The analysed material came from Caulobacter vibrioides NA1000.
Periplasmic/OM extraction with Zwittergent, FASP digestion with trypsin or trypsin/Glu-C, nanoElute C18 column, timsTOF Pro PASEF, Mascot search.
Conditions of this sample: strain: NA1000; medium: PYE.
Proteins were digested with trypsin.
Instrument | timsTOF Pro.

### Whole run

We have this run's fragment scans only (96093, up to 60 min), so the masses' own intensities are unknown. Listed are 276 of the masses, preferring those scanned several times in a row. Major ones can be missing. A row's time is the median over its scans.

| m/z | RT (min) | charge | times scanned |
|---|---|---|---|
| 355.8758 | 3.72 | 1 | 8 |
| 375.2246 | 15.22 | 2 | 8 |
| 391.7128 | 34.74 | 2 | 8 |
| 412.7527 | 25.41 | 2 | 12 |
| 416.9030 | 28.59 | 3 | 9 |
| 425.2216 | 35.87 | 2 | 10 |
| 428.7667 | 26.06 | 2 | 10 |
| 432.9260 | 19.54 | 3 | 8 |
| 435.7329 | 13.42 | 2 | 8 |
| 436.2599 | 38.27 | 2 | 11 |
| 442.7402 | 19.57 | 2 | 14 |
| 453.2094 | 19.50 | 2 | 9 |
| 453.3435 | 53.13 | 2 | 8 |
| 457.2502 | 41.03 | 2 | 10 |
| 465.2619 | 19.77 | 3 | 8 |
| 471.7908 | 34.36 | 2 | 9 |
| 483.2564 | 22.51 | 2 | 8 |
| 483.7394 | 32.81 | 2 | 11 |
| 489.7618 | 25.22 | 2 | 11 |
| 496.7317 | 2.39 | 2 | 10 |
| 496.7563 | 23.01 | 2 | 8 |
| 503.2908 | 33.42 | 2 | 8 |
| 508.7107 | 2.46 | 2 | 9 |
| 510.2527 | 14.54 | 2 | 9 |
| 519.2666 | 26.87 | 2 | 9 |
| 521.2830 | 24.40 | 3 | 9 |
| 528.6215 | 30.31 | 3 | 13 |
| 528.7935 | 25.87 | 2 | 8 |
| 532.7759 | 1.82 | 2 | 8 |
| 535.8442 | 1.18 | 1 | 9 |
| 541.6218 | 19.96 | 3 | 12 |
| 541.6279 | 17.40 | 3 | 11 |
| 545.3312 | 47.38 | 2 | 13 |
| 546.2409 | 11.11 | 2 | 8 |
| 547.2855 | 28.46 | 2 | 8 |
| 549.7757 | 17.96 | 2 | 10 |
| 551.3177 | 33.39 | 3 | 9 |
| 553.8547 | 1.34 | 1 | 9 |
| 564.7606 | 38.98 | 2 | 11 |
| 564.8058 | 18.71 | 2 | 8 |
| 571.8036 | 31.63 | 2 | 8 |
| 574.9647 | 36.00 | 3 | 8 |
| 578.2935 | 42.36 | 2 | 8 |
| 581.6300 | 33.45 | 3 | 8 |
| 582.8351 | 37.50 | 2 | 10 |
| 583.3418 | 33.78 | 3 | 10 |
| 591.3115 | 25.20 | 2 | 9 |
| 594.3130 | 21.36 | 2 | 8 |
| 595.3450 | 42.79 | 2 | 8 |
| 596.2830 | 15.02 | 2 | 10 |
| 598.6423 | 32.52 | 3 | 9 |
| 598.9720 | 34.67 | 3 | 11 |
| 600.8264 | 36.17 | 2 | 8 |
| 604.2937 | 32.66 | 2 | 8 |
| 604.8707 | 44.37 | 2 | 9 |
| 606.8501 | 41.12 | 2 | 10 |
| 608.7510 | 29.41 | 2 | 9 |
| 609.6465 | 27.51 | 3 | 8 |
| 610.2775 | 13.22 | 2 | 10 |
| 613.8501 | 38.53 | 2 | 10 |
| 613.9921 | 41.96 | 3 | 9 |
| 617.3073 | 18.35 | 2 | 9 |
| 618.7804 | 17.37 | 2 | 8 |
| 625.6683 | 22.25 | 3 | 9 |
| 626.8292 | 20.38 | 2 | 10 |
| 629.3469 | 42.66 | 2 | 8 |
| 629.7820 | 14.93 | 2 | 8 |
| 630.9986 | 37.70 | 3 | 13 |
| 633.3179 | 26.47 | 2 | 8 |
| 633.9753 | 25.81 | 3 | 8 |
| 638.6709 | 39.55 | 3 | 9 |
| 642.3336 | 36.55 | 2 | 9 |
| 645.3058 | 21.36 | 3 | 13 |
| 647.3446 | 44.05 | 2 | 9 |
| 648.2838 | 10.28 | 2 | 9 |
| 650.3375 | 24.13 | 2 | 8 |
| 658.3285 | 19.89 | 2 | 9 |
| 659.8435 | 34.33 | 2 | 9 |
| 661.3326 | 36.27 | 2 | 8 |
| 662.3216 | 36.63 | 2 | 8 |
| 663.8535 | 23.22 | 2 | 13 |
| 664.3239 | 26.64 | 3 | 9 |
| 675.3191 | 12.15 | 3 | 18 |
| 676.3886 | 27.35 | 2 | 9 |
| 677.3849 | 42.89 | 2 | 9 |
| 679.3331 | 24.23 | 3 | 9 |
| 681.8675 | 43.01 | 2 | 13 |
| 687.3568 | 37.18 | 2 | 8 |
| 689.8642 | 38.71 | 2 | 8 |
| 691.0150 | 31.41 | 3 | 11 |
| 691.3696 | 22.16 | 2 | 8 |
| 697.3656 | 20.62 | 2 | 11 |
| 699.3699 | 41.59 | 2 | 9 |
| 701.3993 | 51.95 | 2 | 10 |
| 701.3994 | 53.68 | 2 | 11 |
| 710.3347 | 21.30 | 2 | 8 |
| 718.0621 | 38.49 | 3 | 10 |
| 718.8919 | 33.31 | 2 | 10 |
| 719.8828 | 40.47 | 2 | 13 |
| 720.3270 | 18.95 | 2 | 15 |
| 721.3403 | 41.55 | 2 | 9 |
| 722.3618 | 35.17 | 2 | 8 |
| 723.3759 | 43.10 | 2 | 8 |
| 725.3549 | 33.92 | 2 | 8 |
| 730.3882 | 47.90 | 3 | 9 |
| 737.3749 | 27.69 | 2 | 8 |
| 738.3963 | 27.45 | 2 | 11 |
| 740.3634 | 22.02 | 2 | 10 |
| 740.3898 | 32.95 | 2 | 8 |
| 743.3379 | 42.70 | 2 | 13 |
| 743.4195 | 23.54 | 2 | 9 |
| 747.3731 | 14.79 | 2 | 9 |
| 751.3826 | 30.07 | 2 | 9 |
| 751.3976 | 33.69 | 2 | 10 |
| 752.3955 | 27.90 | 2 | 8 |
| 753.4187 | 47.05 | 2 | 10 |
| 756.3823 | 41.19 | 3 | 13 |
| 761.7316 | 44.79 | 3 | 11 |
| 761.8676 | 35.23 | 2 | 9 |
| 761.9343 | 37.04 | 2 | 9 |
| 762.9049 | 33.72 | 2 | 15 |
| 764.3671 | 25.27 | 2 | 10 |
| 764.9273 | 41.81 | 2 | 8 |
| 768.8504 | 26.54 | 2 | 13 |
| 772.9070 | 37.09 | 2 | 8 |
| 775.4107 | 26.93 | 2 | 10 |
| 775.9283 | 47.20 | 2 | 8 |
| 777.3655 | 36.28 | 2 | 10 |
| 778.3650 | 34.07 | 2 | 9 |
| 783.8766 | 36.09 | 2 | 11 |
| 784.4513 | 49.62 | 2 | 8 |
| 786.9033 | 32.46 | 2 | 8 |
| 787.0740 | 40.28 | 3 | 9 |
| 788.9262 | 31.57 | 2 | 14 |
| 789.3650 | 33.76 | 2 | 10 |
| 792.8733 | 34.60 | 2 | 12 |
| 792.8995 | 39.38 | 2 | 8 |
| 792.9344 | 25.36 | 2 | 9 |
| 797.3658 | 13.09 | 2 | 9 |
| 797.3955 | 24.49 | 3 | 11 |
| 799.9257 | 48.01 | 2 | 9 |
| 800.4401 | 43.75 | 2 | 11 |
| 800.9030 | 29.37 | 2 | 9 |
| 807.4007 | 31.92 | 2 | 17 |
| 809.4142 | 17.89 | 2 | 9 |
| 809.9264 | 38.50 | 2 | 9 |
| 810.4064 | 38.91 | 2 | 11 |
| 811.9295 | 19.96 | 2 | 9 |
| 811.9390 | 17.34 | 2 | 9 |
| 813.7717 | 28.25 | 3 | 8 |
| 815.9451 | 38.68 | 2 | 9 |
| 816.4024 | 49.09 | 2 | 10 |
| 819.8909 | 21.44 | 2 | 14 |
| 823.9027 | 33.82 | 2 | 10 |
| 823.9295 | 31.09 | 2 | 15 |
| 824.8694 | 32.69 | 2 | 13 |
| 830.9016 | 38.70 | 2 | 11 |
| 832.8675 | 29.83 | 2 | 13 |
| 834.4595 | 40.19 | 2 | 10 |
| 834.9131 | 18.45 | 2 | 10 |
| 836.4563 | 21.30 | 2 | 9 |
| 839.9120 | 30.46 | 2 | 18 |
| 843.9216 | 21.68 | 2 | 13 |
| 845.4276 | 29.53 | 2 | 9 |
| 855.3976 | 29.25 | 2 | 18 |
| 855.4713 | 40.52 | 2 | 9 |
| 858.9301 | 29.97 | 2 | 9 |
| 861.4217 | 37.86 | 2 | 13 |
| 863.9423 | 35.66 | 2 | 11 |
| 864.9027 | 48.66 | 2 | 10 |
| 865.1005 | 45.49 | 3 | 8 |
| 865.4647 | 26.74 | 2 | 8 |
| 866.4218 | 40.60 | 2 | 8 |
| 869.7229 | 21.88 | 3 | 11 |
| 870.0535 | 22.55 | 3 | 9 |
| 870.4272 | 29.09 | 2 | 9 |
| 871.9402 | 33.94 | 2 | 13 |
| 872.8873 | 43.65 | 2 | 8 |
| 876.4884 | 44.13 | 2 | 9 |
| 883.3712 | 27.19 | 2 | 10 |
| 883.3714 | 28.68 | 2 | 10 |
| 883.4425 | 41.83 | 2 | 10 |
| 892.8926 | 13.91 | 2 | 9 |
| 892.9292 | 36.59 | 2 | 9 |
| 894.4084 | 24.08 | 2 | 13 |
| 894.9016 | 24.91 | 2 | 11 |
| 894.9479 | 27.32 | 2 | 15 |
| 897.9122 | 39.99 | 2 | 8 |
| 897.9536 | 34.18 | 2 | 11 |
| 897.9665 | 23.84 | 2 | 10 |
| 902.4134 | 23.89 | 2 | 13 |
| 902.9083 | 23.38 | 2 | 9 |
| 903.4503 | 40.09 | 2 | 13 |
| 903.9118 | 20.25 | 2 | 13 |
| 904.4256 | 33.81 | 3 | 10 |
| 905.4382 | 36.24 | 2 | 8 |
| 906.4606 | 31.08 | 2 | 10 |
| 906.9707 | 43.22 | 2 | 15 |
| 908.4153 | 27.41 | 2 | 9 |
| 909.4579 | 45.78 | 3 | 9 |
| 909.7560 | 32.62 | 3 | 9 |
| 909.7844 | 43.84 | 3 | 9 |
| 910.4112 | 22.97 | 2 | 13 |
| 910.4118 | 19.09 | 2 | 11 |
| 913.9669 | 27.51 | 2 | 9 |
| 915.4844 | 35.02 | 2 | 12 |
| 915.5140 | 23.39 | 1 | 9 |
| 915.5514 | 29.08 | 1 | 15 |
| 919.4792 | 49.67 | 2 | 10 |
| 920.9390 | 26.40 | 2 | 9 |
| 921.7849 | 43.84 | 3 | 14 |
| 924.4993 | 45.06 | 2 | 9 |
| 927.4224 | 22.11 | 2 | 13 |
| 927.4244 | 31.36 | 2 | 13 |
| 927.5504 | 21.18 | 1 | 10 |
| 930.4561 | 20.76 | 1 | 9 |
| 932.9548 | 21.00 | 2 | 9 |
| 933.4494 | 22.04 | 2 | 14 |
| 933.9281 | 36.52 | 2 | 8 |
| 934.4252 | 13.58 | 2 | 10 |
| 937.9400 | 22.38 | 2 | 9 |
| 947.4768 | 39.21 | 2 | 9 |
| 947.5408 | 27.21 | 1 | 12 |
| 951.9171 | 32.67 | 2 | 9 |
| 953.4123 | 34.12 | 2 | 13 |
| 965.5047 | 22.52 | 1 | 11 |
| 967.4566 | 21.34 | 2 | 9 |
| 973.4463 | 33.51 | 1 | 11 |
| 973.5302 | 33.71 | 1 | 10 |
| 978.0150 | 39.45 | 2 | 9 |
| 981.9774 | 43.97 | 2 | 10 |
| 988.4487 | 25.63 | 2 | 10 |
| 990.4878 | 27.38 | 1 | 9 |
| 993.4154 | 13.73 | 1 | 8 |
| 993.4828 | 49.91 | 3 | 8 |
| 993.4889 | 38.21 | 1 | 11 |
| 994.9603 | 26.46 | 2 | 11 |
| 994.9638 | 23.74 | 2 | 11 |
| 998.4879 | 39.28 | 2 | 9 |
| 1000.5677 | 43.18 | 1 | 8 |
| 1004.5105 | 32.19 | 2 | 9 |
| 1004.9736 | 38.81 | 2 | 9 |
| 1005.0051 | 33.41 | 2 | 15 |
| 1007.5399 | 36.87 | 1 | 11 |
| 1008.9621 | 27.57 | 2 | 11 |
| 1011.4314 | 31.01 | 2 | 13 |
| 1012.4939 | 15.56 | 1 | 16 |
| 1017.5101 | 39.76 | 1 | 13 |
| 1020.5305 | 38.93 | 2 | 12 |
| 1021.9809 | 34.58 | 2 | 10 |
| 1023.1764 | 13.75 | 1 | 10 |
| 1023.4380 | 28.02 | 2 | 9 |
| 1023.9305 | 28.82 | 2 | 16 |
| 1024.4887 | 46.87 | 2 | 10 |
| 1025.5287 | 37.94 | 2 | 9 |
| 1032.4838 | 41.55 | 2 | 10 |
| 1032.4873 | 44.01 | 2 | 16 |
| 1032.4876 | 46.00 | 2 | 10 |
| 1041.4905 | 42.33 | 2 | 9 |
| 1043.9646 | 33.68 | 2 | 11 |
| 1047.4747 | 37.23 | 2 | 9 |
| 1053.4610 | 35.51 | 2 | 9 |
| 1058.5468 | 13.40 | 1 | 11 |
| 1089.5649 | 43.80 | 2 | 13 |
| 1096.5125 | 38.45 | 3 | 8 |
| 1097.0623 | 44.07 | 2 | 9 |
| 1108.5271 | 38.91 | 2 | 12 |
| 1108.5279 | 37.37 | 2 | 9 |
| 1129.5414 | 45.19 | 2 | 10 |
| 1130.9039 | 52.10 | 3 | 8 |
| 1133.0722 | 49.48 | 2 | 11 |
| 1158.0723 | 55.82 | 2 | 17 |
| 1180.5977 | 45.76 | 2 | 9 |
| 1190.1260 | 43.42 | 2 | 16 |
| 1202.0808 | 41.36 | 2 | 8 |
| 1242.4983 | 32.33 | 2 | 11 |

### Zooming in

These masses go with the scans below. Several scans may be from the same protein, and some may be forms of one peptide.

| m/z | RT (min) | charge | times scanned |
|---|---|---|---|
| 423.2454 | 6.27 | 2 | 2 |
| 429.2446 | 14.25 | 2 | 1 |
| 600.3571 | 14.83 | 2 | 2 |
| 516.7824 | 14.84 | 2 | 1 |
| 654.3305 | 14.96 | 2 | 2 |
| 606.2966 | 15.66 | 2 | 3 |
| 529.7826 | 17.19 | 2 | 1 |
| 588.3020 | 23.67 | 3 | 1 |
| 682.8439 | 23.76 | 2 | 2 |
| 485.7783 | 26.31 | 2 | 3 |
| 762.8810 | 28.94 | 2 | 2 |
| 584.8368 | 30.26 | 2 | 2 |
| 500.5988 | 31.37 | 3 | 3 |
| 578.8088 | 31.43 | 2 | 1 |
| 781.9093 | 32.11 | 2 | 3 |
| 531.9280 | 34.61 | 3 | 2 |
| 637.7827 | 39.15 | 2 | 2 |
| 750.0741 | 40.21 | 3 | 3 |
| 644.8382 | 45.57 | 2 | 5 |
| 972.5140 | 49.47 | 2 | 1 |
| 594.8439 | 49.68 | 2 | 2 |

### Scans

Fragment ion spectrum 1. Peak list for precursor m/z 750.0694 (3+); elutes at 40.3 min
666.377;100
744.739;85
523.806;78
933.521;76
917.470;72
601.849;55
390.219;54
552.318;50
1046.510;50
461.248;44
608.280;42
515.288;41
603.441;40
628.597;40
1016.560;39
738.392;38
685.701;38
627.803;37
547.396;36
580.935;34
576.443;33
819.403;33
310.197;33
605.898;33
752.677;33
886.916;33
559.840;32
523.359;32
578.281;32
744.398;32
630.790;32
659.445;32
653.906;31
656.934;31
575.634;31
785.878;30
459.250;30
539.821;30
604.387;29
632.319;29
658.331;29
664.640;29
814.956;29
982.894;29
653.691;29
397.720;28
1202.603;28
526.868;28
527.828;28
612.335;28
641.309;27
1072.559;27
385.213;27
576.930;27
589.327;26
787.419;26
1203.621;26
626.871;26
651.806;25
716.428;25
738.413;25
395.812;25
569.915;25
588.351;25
Peak labels: 461.248 (y5+), 917.470 (y9+), 1046.510 (y10+ +E), 1202.603 (y12+ +GV), 933.521 (b9+), 523.806 (b10++ +I), 552.318 (b11++ +G), 601.849 (b12++ +V), 666.377 (b13++ +E), 1016.560 (y20-NH3++), 515.288 (b10-NH3++), 744.398 (p-NH3+++)
Best match: QAAVRPNPVIGVEVEDLAGTGR
Est. probability: 90%
Alternatives: -

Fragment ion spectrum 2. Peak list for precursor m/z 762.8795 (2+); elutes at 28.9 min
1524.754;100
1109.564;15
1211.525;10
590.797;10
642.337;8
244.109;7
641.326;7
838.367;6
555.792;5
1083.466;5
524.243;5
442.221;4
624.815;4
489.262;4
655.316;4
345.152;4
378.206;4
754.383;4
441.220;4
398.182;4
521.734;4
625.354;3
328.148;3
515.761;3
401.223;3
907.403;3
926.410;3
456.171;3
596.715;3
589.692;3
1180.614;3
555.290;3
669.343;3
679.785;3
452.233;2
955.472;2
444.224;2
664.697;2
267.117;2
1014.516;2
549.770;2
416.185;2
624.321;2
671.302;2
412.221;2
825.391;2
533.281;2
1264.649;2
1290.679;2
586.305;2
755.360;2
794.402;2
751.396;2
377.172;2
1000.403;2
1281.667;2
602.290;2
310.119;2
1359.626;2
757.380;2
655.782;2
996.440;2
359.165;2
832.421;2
Peak labels: 441.220 (y3+ +YMK), 1109.564 (y9+), 555.290 (y9++), 1180.614 (y10+ +A), 590.797 (y10++), 1281.667 (y11+ +T), 641.326 (y11++), 244.109 (b2+ +GW), 345.152 (b3+ +T), 416.185 (b4+ +A), 1264.649 (y11-NH3+), 398.182 (b4-H2O+), 1524.754 (p+)
Best match: GWTAPDKNTLYMK
Est. probability: 90%
Alternatives: -

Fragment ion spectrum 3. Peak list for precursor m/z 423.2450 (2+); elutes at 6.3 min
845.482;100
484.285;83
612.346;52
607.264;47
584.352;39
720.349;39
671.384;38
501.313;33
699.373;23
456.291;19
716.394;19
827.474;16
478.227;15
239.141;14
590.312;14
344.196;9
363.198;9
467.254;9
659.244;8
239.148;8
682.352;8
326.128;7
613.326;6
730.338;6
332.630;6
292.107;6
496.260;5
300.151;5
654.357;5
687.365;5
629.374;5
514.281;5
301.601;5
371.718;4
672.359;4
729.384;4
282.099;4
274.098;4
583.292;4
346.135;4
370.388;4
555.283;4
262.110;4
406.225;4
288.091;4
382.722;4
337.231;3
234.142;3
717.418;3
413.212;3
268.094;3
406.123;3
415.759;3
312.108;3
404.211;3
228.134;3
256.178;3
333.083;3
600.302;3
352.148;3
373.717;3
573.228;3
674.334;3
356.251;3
Peak labels: 234.142 (y2+ +SK), 590.312 (y5+ +VEQ), 373.717 (y6++ +R), 256.178 (b2+ +VR), 484.285 (b4+ +VE), 612.346 (b5+ +Q), 699.373 (b6+ +S), 344.196 (y3-H2O+), 729.384 (y6-NH3+), 239.148 (b2-NH3+), 337.231 (b3-H2O+), 467.254 (b4-NH3+), 682.352 (b6-NH3+), 456.291 (a4+), 584.352 (a5+), 671.384 (a6+), 845.482 (p+)
Best match: VRVEQSK
Est. probability: 95%
Alternatives: -

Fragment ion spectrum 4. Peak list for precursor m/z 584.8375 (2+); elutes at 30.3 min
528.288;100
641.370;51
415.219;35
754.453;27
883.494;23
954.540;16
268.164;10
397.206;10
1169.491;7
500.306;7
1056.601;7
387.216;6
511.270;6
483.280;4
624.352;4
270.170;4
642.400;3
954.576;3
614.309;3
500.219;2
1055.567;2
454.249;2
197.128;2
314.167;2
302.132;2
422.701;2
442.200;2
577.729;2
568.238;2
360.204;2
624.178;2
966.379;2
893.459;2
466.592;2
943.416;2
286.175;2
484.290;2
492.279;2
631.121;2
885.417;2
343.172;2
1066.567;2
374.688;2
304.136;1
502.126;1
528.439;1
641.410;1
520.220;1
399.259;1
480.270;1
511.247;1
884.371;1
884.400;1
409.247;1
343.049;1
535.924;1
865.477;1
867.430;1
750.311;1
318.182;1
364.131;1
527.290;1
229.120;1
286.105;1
Peak labels: 360.204 (y3+ +NAR), 528.288 (y5+ +PA), 641.370 (y6+ +I), 754.453 (y7+ +I), 883.494 (y8+ +E), 954.540 (y9+ +A), 1055.567 (y10+ +T), 286.175 (b3+ +ITA), 415.219 (b4+ +E), 343.172 (y3-NH3+), 511.270 (y5-NH3+), 624.352 (y6-NH3+), 865.477 (y8-H2O+), 197.128 (b2-H2O+), 268.164 (b3-H2O+), 397.206 (b4-H2O+), 302.132 (internal TAE), 314.167 (internal AEI)
Best match: ITAEIIPANAR
Est. probability: 99%
Alternatives: -

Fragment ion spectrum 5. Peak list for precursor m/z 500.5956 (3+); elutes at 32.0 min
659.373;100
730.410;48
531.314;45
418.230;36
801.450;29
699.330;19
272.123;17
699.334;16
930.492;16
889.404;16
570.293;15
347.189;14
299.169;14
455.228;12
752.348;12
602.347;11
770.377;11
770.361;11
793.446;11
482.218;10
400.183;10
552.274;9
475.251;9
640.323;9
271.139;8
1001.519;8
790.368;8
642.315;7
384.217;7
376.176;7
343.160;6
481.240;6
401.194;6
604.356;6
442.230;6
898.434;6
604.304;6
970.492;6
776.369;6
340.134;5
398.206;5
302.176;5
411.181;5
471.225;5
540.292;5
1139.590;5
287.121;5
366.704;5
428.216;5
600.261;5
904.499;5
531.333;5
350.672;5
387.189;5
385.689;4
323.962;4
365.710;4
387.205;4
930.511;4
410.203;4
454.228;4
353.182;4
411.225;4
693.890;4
Peak labels: 347.189 (y3+ +EAK), 418.230 (y4+ +A), 531.314 (y5+ +L), 602.347 (y6+ +A), 659.373 (y7+ +G), 730.410 (y8+ +A), 365.710 (y8++), 801.450 (y9+ +A), 930.492 (y10+ +E), 1001.519 (y11+ +A), 272.123 (b3+ +AEA), 400.183 (b4+ +Q), 570.293 (b6+ +VA), 699.330 (b7+ +E), 770.361 (b8+ +A), 898.434 (b10+ +AG), 481.240 (b5-H2O+), 482.218 (b5-NH3+), 552.274 (b6-H2O+), 752.348 (b8-H2O+), 271.139 (internal AAGA), 299.169 (internal AQV), 343.160 (internal AEAA), 428.216 (internal EAQV)
Best match: AEAQVAEAAGALAEAK
Est. probability: 99%
Alternatives: -

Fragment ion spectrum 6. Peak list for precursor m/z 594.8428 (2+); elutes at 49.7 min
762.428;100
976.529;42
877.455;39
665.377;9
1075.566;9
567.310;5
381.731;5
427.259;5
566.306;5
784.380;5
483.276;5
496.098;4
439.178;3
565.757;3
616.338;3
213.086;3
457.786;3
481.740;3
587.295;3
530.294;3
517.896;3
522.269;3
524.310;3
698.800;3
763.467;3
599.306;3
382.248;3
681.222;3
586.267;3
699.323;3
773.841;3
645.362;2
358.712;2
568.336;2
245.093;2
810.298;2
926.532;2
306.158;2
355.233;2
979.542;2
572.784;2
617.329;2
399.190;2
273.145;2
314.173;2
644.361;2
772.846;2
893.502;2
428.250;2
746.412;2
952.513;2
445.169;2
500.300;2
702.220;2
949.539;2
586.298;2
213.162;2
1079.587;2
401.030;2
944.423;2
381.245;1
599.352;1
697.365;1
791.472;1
Peak labels: 566.306 (y4+), 665.377 (y5+ +V), 762.428 (y6+ +P), 877.455 (y7+ +D), 976.529 (y8+ +V), 213.162 (b2+ +LV), 427.259 (b4+ +VD), 524.310 (b5+ +P), 926.532 (b8+ +VFR), 213.086 (internal DP), 314.173 (internal VVD), 500.300 (internal PVFR)
Best match: LVVDPVFRPF
Est. probability: 99%
Alternatives: -

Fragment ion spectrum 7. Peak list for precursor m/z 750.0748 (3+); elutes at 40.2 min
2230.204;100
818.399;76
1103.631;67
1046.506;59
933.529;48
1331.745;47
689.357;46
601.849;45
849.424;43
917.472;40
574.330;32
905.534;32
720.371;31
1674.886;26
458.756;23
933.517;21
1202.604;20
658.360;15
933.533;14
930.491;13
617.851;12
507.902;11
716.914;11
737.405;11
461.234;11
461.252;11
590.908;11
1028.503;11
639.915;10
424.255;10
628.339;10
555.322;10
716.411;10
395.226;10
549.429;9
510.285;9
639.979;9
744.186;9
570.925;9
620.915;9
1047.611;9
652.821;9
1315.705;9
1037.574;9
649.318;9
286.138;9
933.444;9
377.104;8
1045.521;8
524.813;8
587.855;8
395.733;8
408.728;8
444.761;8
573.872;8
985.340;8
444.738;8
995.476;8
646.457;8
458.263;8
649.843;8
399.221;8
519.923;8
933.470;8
The same precursor as scan 1 and at about the same time. Recurring here: that scan's b9+, b12++, y5+, y9+, y10+ and y12+.
Peak labels: 461.252 (y5+), 574.330 (y6+ +L), 689.357 (y7+ +D), 818.399 (y8+ +E), 917.472 (y9+ +V), 1046.506 (y10+ +E), 1202.604 (y12+ +GV), 737.405 (b7+), 933.529 (b9+ +PV), 1103.631 (b11+ +IG), 601.849 (b12++ +V), 1331.745 (b13+ +E), 1674.886 (b16+ +VED), 1028.503 (y10-H2O+), 649.843 (y13-NH3++), 720.371 (b7-NH3+), 408.728 (b8-H2O++), 458.263 (b9-H2O++), 458.756 (b9-NH3++), 905.534 (a9+), 286.138 (internal GVE), 399.221 (internal IGVE), 424.255 (internal NPVI)
Best match: QAAVRPNPVIGVEVEDLAGTGR
Est. probability: 90%
Alternatives: -

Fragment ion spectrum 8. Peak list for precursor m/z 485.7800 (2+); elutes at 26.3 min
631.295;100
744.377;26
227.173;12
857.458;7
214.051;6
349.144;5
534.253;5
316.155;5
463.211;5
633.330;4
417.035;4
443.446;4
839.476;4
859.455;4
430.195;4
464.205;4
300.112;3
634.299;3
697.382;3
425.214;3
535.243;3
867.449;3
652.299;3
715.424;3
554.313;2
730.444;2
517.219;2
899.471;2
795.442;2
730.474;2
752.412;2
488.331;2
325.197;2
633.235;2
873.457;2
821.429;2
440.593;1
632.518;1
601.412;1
Peak labels: 463.211 (y3+ +QC(cam)R), 534.253 (y4+ +A), 631.295 (y5+ +P), 316.155 (y5++), 744.377 (y6+ +L), 857.458 (y7+ +L), 227.173 (b2+ +IL), 517.219 (y4-NH3+)
Best match: ILLPAQC(cam)R
Est. probability: 99%
Alternatives: -

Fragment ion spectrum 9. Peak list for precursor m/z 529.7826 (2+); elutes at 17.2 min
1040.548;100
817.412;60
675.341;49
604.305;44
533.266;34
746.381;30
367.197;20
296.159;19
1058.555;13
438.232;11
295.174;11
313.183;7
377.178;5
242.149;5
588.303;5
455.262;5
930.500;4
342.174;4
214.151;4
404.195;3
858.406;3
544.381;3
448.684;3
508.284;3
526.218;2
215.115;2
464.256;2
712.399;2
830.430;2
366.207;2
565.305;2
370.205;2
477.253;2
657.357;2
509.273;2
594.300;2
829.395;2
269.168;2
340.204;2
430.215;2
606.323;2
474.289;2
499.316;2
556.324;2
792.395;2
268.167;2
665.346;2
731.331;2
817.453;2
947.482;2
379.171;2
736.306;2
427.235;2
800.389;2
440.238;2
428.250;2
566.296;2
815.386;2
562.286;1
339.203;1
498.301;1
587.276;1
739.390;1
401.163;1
Peak labels: 377.178 (y3+ +SDR), 533.266 (y5+ +GV), 604.305 (y6+ +A), 675.341 (y7+ +A), 746.381 (y8+ +A), 817.412 (y9+ +A), 930.500 (y10+ +L), 242.149 (b2+ +QL), 313.183 (b3+ +A), 455.262 (b5+ +AA), 587.276 (y6-NH3+), 800.389 (y9-NH3+), 295.174 (b3-H2O+), 296.159 (b3-NH3+), 367.197 (b4-NH3+), 438.232 (b5-NH3+), 508.284 (b6-H2O+), 509.273 (b6-NH3+), 565.305 (b7-H2O+), 566.296 (b7-NH3+), 1058.555 (p+)
Best match: QLAAAAGVSDR
Est. probability: 99%
Alternatives: -

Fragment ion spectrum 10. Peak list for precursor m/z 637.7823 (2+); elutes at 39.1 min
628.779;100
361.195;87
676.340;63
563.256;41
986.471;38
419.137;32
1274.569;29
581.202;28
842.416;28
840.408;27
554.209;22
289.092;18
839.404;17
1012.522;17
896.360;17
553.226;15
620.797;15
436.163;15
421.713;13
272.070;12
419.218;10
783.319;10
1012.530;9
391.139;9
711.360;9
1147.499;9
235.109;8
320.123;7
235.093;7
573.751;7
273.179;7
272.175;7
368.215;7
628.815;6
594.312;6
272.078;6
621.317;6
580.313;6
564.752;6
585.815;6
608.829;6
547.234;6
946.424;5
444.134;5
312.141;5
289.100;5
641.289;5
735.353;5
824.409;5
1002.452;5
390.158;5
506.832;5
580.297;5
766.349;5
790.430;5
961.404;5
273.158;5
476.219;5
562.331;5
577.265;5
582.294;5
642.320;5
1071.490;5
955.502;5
Peak labels: 361.195 (y2+ +WR), 476.219 (y3+ +D), 563.256 (y4+ +S), 676.340 (y5+ +L), 839.404 (y6+ +Y), 986.471 (y7+ +F), 573.751 (y8++ +C(cam)), 289.100 (b2+ +QC(cam)), 436.163 (b3+ +F), 564.752 (y8-H2O++), 272.070 (b2-NH3+), 419.137 (b3-NH3+), 896.360 (b7-H2O+), 628.779 (p-H2O++)
Best match: QC(cam)FYLSDWR
Est. probability: 99%
Alternatives: -

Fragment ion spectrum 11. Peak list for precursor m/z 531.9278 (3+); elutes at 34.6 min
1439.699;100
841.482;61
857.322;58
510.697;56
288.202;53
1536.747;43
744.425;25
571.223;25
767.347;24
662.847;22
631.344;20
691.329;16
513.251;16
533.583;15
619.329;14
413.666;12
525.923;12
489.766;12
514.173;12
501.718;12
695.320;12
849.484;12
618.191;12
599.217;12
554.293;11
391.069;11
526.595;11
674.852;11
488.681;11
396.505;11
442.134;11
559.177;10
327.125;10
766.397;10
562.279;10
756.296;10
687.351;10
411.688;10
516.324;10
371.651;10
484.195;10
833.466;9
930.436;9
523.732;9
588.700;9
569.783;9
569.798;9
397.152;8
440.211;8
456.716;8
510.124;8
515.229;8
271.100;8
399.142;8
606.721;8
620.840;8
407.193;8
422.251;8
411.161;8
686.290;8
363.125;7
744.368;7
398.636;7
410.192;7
Peak labels: 288.202 (y2+ +LR), 516.324 (y4+ +LD), 631.344 (y5+ +D), 744.425 (y6+ +L), 841.482 (y7+ +P), 489.766 (y8++ +H), 569.783 (y9++ +C(cam)), 619.329 (y10++ +V), 662.847 (y11++ +S), 1439.699 (y12+ +D), 1536.747 (y13+ +P), 525.923 (p-H2O+++), 484.195 (internal SVC(cam)H)
Best match: GPDSVC(cam)HPLDLDLR
Est. probability: 99%
Alternatives: -

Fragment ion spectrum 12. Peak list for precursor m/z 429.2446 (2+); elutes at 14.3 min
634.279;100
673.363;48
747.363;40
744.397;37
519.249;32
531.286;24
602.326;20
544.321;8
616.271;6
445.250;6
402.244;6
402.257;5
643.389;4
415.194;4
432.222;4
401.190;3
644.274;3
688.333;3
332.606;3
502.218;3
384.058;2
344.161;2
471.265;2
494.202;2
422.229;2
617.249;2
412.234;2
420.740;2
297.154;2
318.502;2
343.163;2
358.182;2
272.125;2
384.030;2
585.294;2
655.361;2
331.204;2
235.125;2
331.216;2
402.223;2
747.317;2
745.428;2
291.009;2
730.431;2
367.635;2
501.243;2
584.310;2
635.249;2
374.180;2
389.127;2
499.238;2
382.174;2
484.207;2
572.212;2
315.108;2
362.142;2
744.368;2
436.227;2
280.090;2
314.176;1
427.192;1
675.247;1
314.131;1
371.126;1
Peak labels: 331.204 (y3+ +GVR), 402.244 (y4+ +A), 531.286 (y5+ +E), 602.326 (y6+ +A), 673.363 (y7+ +A), 744.397 (y8+ +A), 584.310 (b7+), 585.294 (y6-NH3+), 655.361 (y7-H2O+), 420.740 (p-NH3++), 272.125 (internal AAE)
Best match: IAAAEAGVR
Est. probability: 99%
Alternatives: -

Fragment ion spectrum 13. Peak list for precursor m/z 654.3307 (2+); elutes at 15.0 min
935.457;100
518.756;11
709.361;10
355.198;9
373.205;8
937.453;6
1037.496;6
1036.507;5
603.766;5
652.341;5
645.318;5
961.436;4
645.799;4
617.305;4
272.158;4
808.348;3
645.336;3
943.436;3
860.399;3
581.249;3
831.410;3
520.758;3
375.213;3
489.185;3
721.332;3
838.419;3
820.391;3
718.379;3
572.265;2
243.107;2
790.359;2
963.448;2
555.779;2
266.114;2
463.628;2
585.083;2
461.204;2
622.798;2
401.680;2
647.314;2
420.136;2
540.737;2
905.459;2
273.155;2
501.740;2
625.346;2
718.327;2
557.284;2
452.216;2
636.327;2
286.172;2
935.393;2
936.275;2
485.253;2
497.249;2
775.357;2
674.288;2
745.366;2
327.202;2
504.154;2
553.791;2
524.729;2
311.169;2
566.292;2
Peak labels: 652.341 (y6+), 709.361 (y7+ +G), 935.457 (y9+ +PE), 1036.507 (y10+ +T), 518.756 (y10++), 272.158 (b3+ +SAL), 373.205 (b4+ +T), 820.391 (y8-H2O+), 566.292 (y11-H2O++), 355.198 (b4-H2O+), 452.216 (internal PEGPA)
Best match: SALTPEGPAEHAK
Est. probability: 90%
Alternatives: -

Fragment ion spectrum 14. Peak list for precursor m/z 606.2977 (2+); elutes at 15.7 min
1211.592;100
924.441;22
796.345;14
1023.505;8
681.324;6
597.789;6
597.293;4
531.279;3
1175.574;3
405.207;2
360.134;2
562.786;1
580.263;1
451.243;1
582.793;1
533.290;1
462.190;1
Peak labels: 405.207 (y3+ +TER), 681.324 (y5+ +FE), 796.345 (y6+ +D), 924.441 (y7+ +K), 1023.505 (y8+ +V), 562.786 (y9++ +T), 531.279 (b5+), 597.293 (p-H2O++), 597.789 (p-NH3++), 1211.592 (p+)
Best match: STVKDFETER
Est. probability: 99%
Alternatives: -

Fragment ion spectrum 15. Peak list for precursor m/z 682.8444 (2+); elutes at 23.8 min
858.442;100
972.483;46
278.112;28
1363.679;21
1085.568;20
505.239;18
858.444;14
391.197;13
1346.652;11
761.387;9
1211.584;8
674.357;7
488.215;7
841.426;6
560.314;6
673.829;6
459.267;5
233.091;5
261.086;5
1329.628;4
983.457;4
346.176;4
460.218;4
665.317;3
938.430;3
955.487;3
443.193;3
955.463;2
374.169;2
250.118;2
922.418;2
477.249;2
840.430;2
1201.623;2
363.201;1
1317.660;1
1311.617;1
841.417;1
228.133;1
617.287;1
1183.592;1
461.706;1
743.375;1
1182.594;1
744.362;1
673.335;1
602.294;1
Peak labels: none
Best match: unidentified
A peptide near this m/z would explain some peaks: YNINPSNTGNLR (2+, m/z 681.84): 278.112 (b2+), 391.197 (b3+), 459.267 (y4+), 505.239 (b4+), 560.314 (y5+), 602.294 (b5+), 674.357 (y6+), 761.387 (y7+), 858.442 (y8+), 972.483 (y9+), 1085.568 (y10+)

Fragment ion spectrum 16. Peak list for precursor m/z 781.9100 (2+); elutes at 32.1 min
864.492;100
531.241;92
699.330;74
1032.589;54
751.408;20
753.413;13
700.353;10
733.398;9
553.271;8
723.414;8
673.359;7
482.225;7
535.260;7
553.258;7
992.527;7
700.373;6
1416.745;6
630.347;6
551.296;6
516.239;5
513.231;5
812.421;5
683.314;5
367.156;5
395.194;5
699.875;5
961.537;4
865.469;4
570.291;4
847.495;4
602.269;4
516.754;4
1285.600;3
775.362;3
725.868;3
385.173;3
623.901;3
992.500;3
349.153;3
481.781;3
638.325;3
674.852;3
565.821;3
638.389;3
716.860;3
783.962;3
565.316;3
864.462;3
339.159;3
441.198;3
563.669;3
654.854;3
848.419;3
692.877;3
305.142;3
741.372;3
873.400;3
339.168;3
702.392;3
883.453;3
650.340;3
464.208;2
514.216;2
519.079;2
Peak labels: 305.142 (y3+ +SAQ), 531.241 (y5+ +PE), 602.269 (y6+ +A), 699.330 (y7+ +P), 812.421 (y8+ +I), 674.852 (y14++), 551.296 (b6+), 638.325 (b7+ +S), 751.408 (b8+ +L), 864.492 (b9+ +I), 961.537 (b10+ +P), 1032.589 (b11+ +A), 565.316 (b12++ +P), 673.359 (b14++ +ES), 1416.745 (b15+ +A), 513.231 (y5-H2O+), 514.216 (y5-NH3+), 716.860 (y15-NH3++), 733.398 (b8-H2O+), 699.875 (b15-H2O++), 723.414 (a8+), 385.173 (internal APES), 395.194 (internal PAPE), 482.225 (internal PAPES), 553.258 (internal PAPESA), 565.821 (b12++ iso1), 700.373 (b15-H2O++ iso1)
Best match: LTGAHASLIPAPESAQ
Est. probability: 99%
Alternatives: -

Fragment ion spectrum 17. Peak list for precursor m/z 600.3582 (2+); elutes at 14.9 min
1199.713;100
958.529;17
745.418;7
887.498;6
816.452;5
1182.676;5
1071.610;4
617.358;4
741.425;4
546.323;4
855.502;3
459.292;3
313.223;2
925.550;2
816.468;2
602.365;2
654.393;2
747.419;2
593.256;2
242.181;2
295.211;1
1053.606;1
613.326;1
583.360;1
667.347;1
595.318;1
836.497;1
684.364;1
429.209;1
Peak labels: 459.292 (y4+), 546.323 (y5+ +S), 617.358 (y6+ +A), 745.418 (y7+ +Q), 816.452 (y8+ +A), 887.498 (y9+ +A), 958.529 (y10+ +A), 1071.610 (y11+ +I), 313.223 (b3+ +KIA), 583.360 (b6+ +AAQ), 654.393 (b7+ +A), 741.425 (b8+ +S), 925.550 (b10+ +LA), 1053.606 (b11+ +Q), 295.211 (b3-H2O+), 836.497 (b9-H2O+), 1199.713 (p+)
Best match: KIAAAQASLAQK
Est. probability: 99%
Alternatives: -

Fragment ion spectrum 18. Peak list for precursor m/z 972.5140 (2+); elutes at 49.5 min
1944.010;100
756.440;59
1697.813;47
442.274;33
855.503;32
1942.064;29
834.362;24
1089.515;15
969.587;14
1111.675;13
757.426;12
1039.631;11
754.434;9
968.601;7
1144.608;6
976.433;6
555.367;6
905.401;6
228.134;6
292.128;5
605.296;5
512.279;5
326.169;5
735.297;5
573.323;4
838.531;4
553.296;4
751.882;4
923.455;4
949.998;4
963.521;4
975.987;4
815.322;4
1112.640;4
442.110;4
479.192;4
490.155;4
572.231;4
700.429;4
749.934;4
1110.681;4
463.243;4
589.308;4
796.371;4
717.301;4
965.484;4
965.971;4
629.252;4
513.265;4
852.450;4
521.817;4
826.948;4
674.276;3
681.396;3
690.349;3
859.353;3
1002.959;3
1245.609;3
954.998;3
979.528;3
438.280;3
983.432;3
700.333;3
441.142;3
Peak labels: 442.274 (y4+), 555.367 (y5+ +I), 756.440 (y8+ +GGS), 855.503 (y9+ +V), 968.601 (y10+ +I), 1039.631 (y11+ +A), 1110.681 (y12+ +A), 735.297 (b7+), 834.362 (b8+ +V), 905.401 (b9+ +A), 976.433 (b10+ +A), 1089.515 (b11+ +I), 1245.609 (b13+ +VG), 681.396 (y7-H2O+), 963.521 (p-H2O++), 1944.010 (p+)
Best match: YLNDGGDVAAIVGGSIPLGR
Est. probability: 90%
Alternatives: -

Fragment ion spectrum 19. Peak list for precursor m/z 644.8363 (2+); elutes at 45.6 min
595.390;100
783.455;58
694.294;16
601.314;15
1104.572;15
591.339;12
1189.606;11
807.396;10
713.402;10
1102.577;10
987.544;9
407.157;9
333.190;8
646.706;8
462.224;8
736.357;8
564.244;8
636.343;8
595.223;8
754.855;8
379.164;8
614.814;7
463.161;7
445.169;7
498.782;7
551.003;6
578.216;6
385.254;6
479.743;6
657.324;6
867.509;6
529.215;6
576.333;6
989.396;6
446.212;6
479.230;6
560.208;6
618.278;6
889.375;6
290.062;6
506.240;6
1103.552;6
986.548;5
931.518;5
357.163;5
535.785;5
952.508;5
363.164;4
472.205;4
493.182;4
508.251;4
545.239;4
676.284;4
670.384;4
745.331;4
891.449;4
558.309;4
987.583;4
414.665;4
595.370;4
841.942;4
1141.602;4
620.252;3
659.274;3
Peak labels: 385.254 (y3+ +PIR), 595.390 (y5+ +PL), 783.455 (y7+ +GM), 987.544 (y9+ +GF), 1102.577 (y10+ +D), 1189.606 (y11+ +S), 694.294 (b7+), 545.239 (b6-H2O+), 676.284 (b7-H2O+), 407.157 (internal SDGF)
Best match: VSDGFGMPLPIR
Est. probability: 99%
Alternatives: -

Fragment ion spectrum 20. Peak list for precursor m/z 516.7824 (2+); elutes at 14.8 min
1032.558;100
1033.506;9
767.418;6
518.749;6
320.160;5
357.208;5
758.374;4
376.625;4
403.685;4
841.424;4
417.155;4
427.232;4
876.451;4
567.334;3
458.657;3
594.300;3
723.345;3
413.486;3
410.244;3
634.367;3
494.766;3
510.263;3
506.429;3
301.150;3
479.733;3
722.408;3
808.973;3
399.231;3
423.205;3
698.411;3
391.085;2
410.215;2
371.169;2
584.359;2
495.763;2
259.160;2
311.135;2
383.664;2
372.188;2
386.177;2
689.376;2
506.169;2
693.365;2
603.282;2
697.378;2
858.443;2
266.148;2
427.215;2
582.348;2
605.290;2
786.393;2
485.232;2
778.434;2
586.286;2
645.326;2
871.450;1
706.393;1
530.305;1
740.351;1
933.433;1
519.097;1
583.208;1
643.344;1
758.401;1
Peak labels: 584.359 (y5+), 357.208 (y6++ +E), 320.160 (b3+ +TFA), 603.282 (b6+ +EGP), 858.443 (b8+ +VR), 567.334 (y5-NH3+), 767.418 (y7-NH3+), 841.424 (b8-NH3+), 1032.558 (p+)
Best match: TFAEGPVRR
Est. probability: 90%
Alternatives: -

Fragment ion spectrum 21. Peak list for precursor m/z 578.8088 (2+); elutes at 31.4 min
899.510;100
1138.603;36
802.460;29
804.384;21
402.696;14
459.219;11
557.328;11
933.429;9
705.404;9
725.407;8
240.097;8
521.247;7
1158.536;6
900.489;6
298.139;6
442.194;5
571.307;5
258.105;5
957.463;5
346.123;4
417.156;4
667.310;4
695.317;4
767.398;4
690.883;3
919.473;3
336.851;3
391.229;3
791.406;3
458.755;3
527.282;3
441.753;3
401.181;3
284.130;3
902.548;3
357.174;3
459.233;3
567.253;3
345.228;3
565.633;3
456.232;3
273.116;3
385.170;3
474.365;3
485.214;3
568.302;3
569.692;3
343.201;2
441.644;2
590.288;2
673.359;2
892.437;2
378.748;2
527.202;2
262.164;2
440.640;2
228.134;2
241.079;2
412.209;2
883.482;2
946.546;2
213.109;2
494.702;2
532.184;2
Peak labels: 345.228 (y3+ +VAR), 705.404 (y6+ +FNV), 802.460 (y7+ +P), 899.510 (y8+ +P), 258.105 (b2+ +QE), 441.753 (y8-NH3++), 240.097 (b2-H2O+), 241.079 (b2-NH3+), 695.317 (b6-H2O+)
Best match: QEPPFNVVAR
Est. probability: 90%
Alternatives: -

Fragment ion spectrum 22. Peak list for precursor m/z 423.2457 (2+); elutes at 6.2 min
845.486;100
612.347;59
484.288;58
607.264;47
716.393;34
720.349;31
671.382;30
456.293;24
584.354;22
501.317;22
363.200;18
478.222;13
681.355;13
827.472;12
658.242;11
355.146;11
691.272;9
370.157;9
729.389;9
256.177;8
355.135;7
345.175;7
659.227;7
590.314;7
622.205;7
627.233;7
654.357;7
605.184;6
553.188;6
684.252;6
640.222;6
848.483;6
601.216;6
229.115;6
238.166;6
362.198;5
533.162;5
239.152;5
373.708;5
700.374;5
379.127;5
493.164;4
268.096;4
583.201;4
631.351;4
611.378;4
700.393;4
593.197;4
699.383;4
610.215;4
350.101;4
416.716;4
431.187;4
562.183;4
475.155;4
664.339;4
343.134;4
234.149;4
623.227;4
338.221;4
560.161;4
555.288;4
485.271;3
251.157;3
The same precursor as scan 3 and at about the same time. The peaks in common include that scan's b2+, b4+, b5+, b6+, y2+, y5+ and y6++.
Peak labels: 234.149 (y2+ +SK), 362.198 (y3+ +Q), 590.314 (y5+ +VE), 373.708 (y6++ +R), 256.177 (b2+ +VR), 484.288 (b4+ +VE), 612.347 (b5+ +Q), 699.383 (b6+ +S), 345.175 (y3-NH3+), 729.389 (y6-NH3+), 238.166 (b2-H2O+), 239.152 (b2-NH3+), 338.221 (b3-NH3+), 681.355 (b6-H2O+), 456.293 (a4+), 584.354 (a5+), 671.382 (a6+), 845.486 (p+)
Best match: VRVEQSK
Est. probability: 95%
Alternatives: -

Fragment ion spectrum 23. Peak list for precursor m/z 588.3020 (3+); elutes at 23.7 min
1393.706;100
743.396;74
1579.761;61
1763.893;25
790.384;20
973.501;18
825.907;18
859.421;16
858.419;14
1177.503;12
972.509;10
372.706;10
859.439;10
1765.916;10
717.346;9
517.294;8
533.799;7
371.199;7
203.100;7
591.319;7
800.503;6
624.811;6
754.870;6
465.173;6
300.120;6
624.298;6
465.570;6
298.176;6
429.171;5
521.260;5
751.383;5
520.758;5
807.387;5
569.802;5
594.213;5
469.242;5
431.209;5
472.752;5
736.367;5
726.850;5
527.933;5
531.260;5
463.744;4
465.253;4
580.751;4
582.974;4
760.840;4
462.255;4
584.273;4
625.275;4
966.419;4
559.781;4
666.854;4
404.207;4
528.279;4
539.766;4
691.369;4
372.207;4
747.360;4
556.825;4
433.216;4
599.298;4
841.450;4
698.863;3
Peak labels: none
Best match: no reliable match

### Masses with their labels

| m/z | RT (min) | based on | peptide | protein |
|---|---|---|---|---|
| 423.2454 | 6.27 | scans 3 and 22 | VRVEQSK | Cobalt-zinc-cadmium resistance protein czcC (A0A0H3CAK6) |
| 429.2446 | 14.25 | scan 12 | IAAAEAGVR | Cobalt-zinc-cadmium resistance protein czcC (A0A0H3CAK6) |
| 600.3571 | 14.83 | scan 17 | KIAAAQASLAQK | Cobalt-zinc-cadmium resistance protein czcC (A0A0H3CAK6) |
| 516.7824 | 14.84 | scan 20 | TFAEGPVRR | cspD |
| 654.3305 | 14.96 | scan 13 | SALTPEGPAEHAK | cspD |
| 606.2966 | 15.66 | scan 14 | STVKDFETER | HTH XRE-family transcriptional regulator (A0A0H3CFF1) |
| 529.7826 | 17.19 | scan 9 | QLAAAAGVSDR | TetR-family transcriptional regulator (A0A0H3CDK4) |
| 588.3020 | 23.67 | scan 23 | no label | - |
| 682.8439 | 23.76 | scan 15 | no label | - |
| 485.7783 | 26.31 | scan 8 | ILLPAQC(cam)R | HTH XRE-family transcriptional regulator (A0A0H3CFF1) |
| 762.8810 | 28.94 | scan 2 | GWTAPDKNTLYMK | Uncharacterized protein (A0A0H3C6D7) |
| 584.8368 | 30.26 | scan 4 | ITAEIIPANAR | Cobalt-zinc-cadmium resistance protein czcC (A0A0H3CAK6) |
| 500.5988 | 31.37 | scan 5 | AEAQVAEAAGALAEAK | Cobalt-zinc-cadmium resistance protein czcC (A0A0H3CAK6) |
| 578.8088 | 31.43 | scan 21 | QEPPFNVVAR | TetR-family transcriptional regulator (A0A0H3CDK4) |
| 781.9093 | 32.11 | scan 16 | LTGAHASLIPAPESAQ | Cobalt-zinc-cadmium resistance protein czcC (A0A0H3CAK6) |
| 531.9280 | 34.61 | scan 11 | GPDSVC(cam)HPLDLDLR | Uncharacterized protein (A0A0H3C6D7) |
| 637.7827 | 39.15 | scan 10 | QC(cam)FYLSDWR | Uncharacterized protein (A0A0H3C6D7) |
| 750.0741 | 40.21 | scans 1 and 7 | QAAVRPNPVIGVEVEDLAGTGR | Cobalt-zinc-cadmium resistance protein czcC (A0A0H3CAK6) |
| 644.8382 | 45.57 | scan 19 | VSDGFGMPLPIR | Uncharacterized protein (A0A0H3C6D7) |
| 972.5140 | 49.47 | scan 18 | YLNDGGDVAAIVGGSIPLGR | Cobalt-zinc-cadmium resistance protein czcC (A0A0H3CAK6) |
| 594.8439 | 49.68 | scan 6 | LVVDPVFRPF | TetR-family transcriptional regulator (A0A0H3CDK4) |

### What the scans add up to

- Scans 1, 3, 4, 5, 7, 12, 16, 17, 18 and 22: 8 peptides of Cobalt-zinc-cadmium resistance protein czcC (CCNA_02471, A0A0H3CAK6). These scans cover residues 55-85, 185-200, 258-264, 277-296, 328-339, 346-356 and 406-421 of its 421 residues.
- Scans 2, 10, 11 and 19: 4 peptides of Uncharacterized protein (CCNA_00263, A0A0H3C6D7). These scans cover residues 42-63 and 94-119 of its 140 residues.
- Scans 6, 9 and 21: 3 peptides of TetR-family transcriptional regulator (CCNA_02969, A0A0H3CDK4). These scans cover residues 31-41, 91-100 and 114-123 of its 184 residues.
- Scans 8 and 14: 2 peptides of HTH XRE-family transcriptional regulator (CCNA_03612, A0A0H3CFF1). These scans cover residues 6-13 and 35-44 of its 82 residues.
- Scans 13 and 20: 2 peptides of Cold shock protein cspD (cspD, A0A0H3C7D5). These scans cover residues 102-110 and 120-132 of its 196 residues.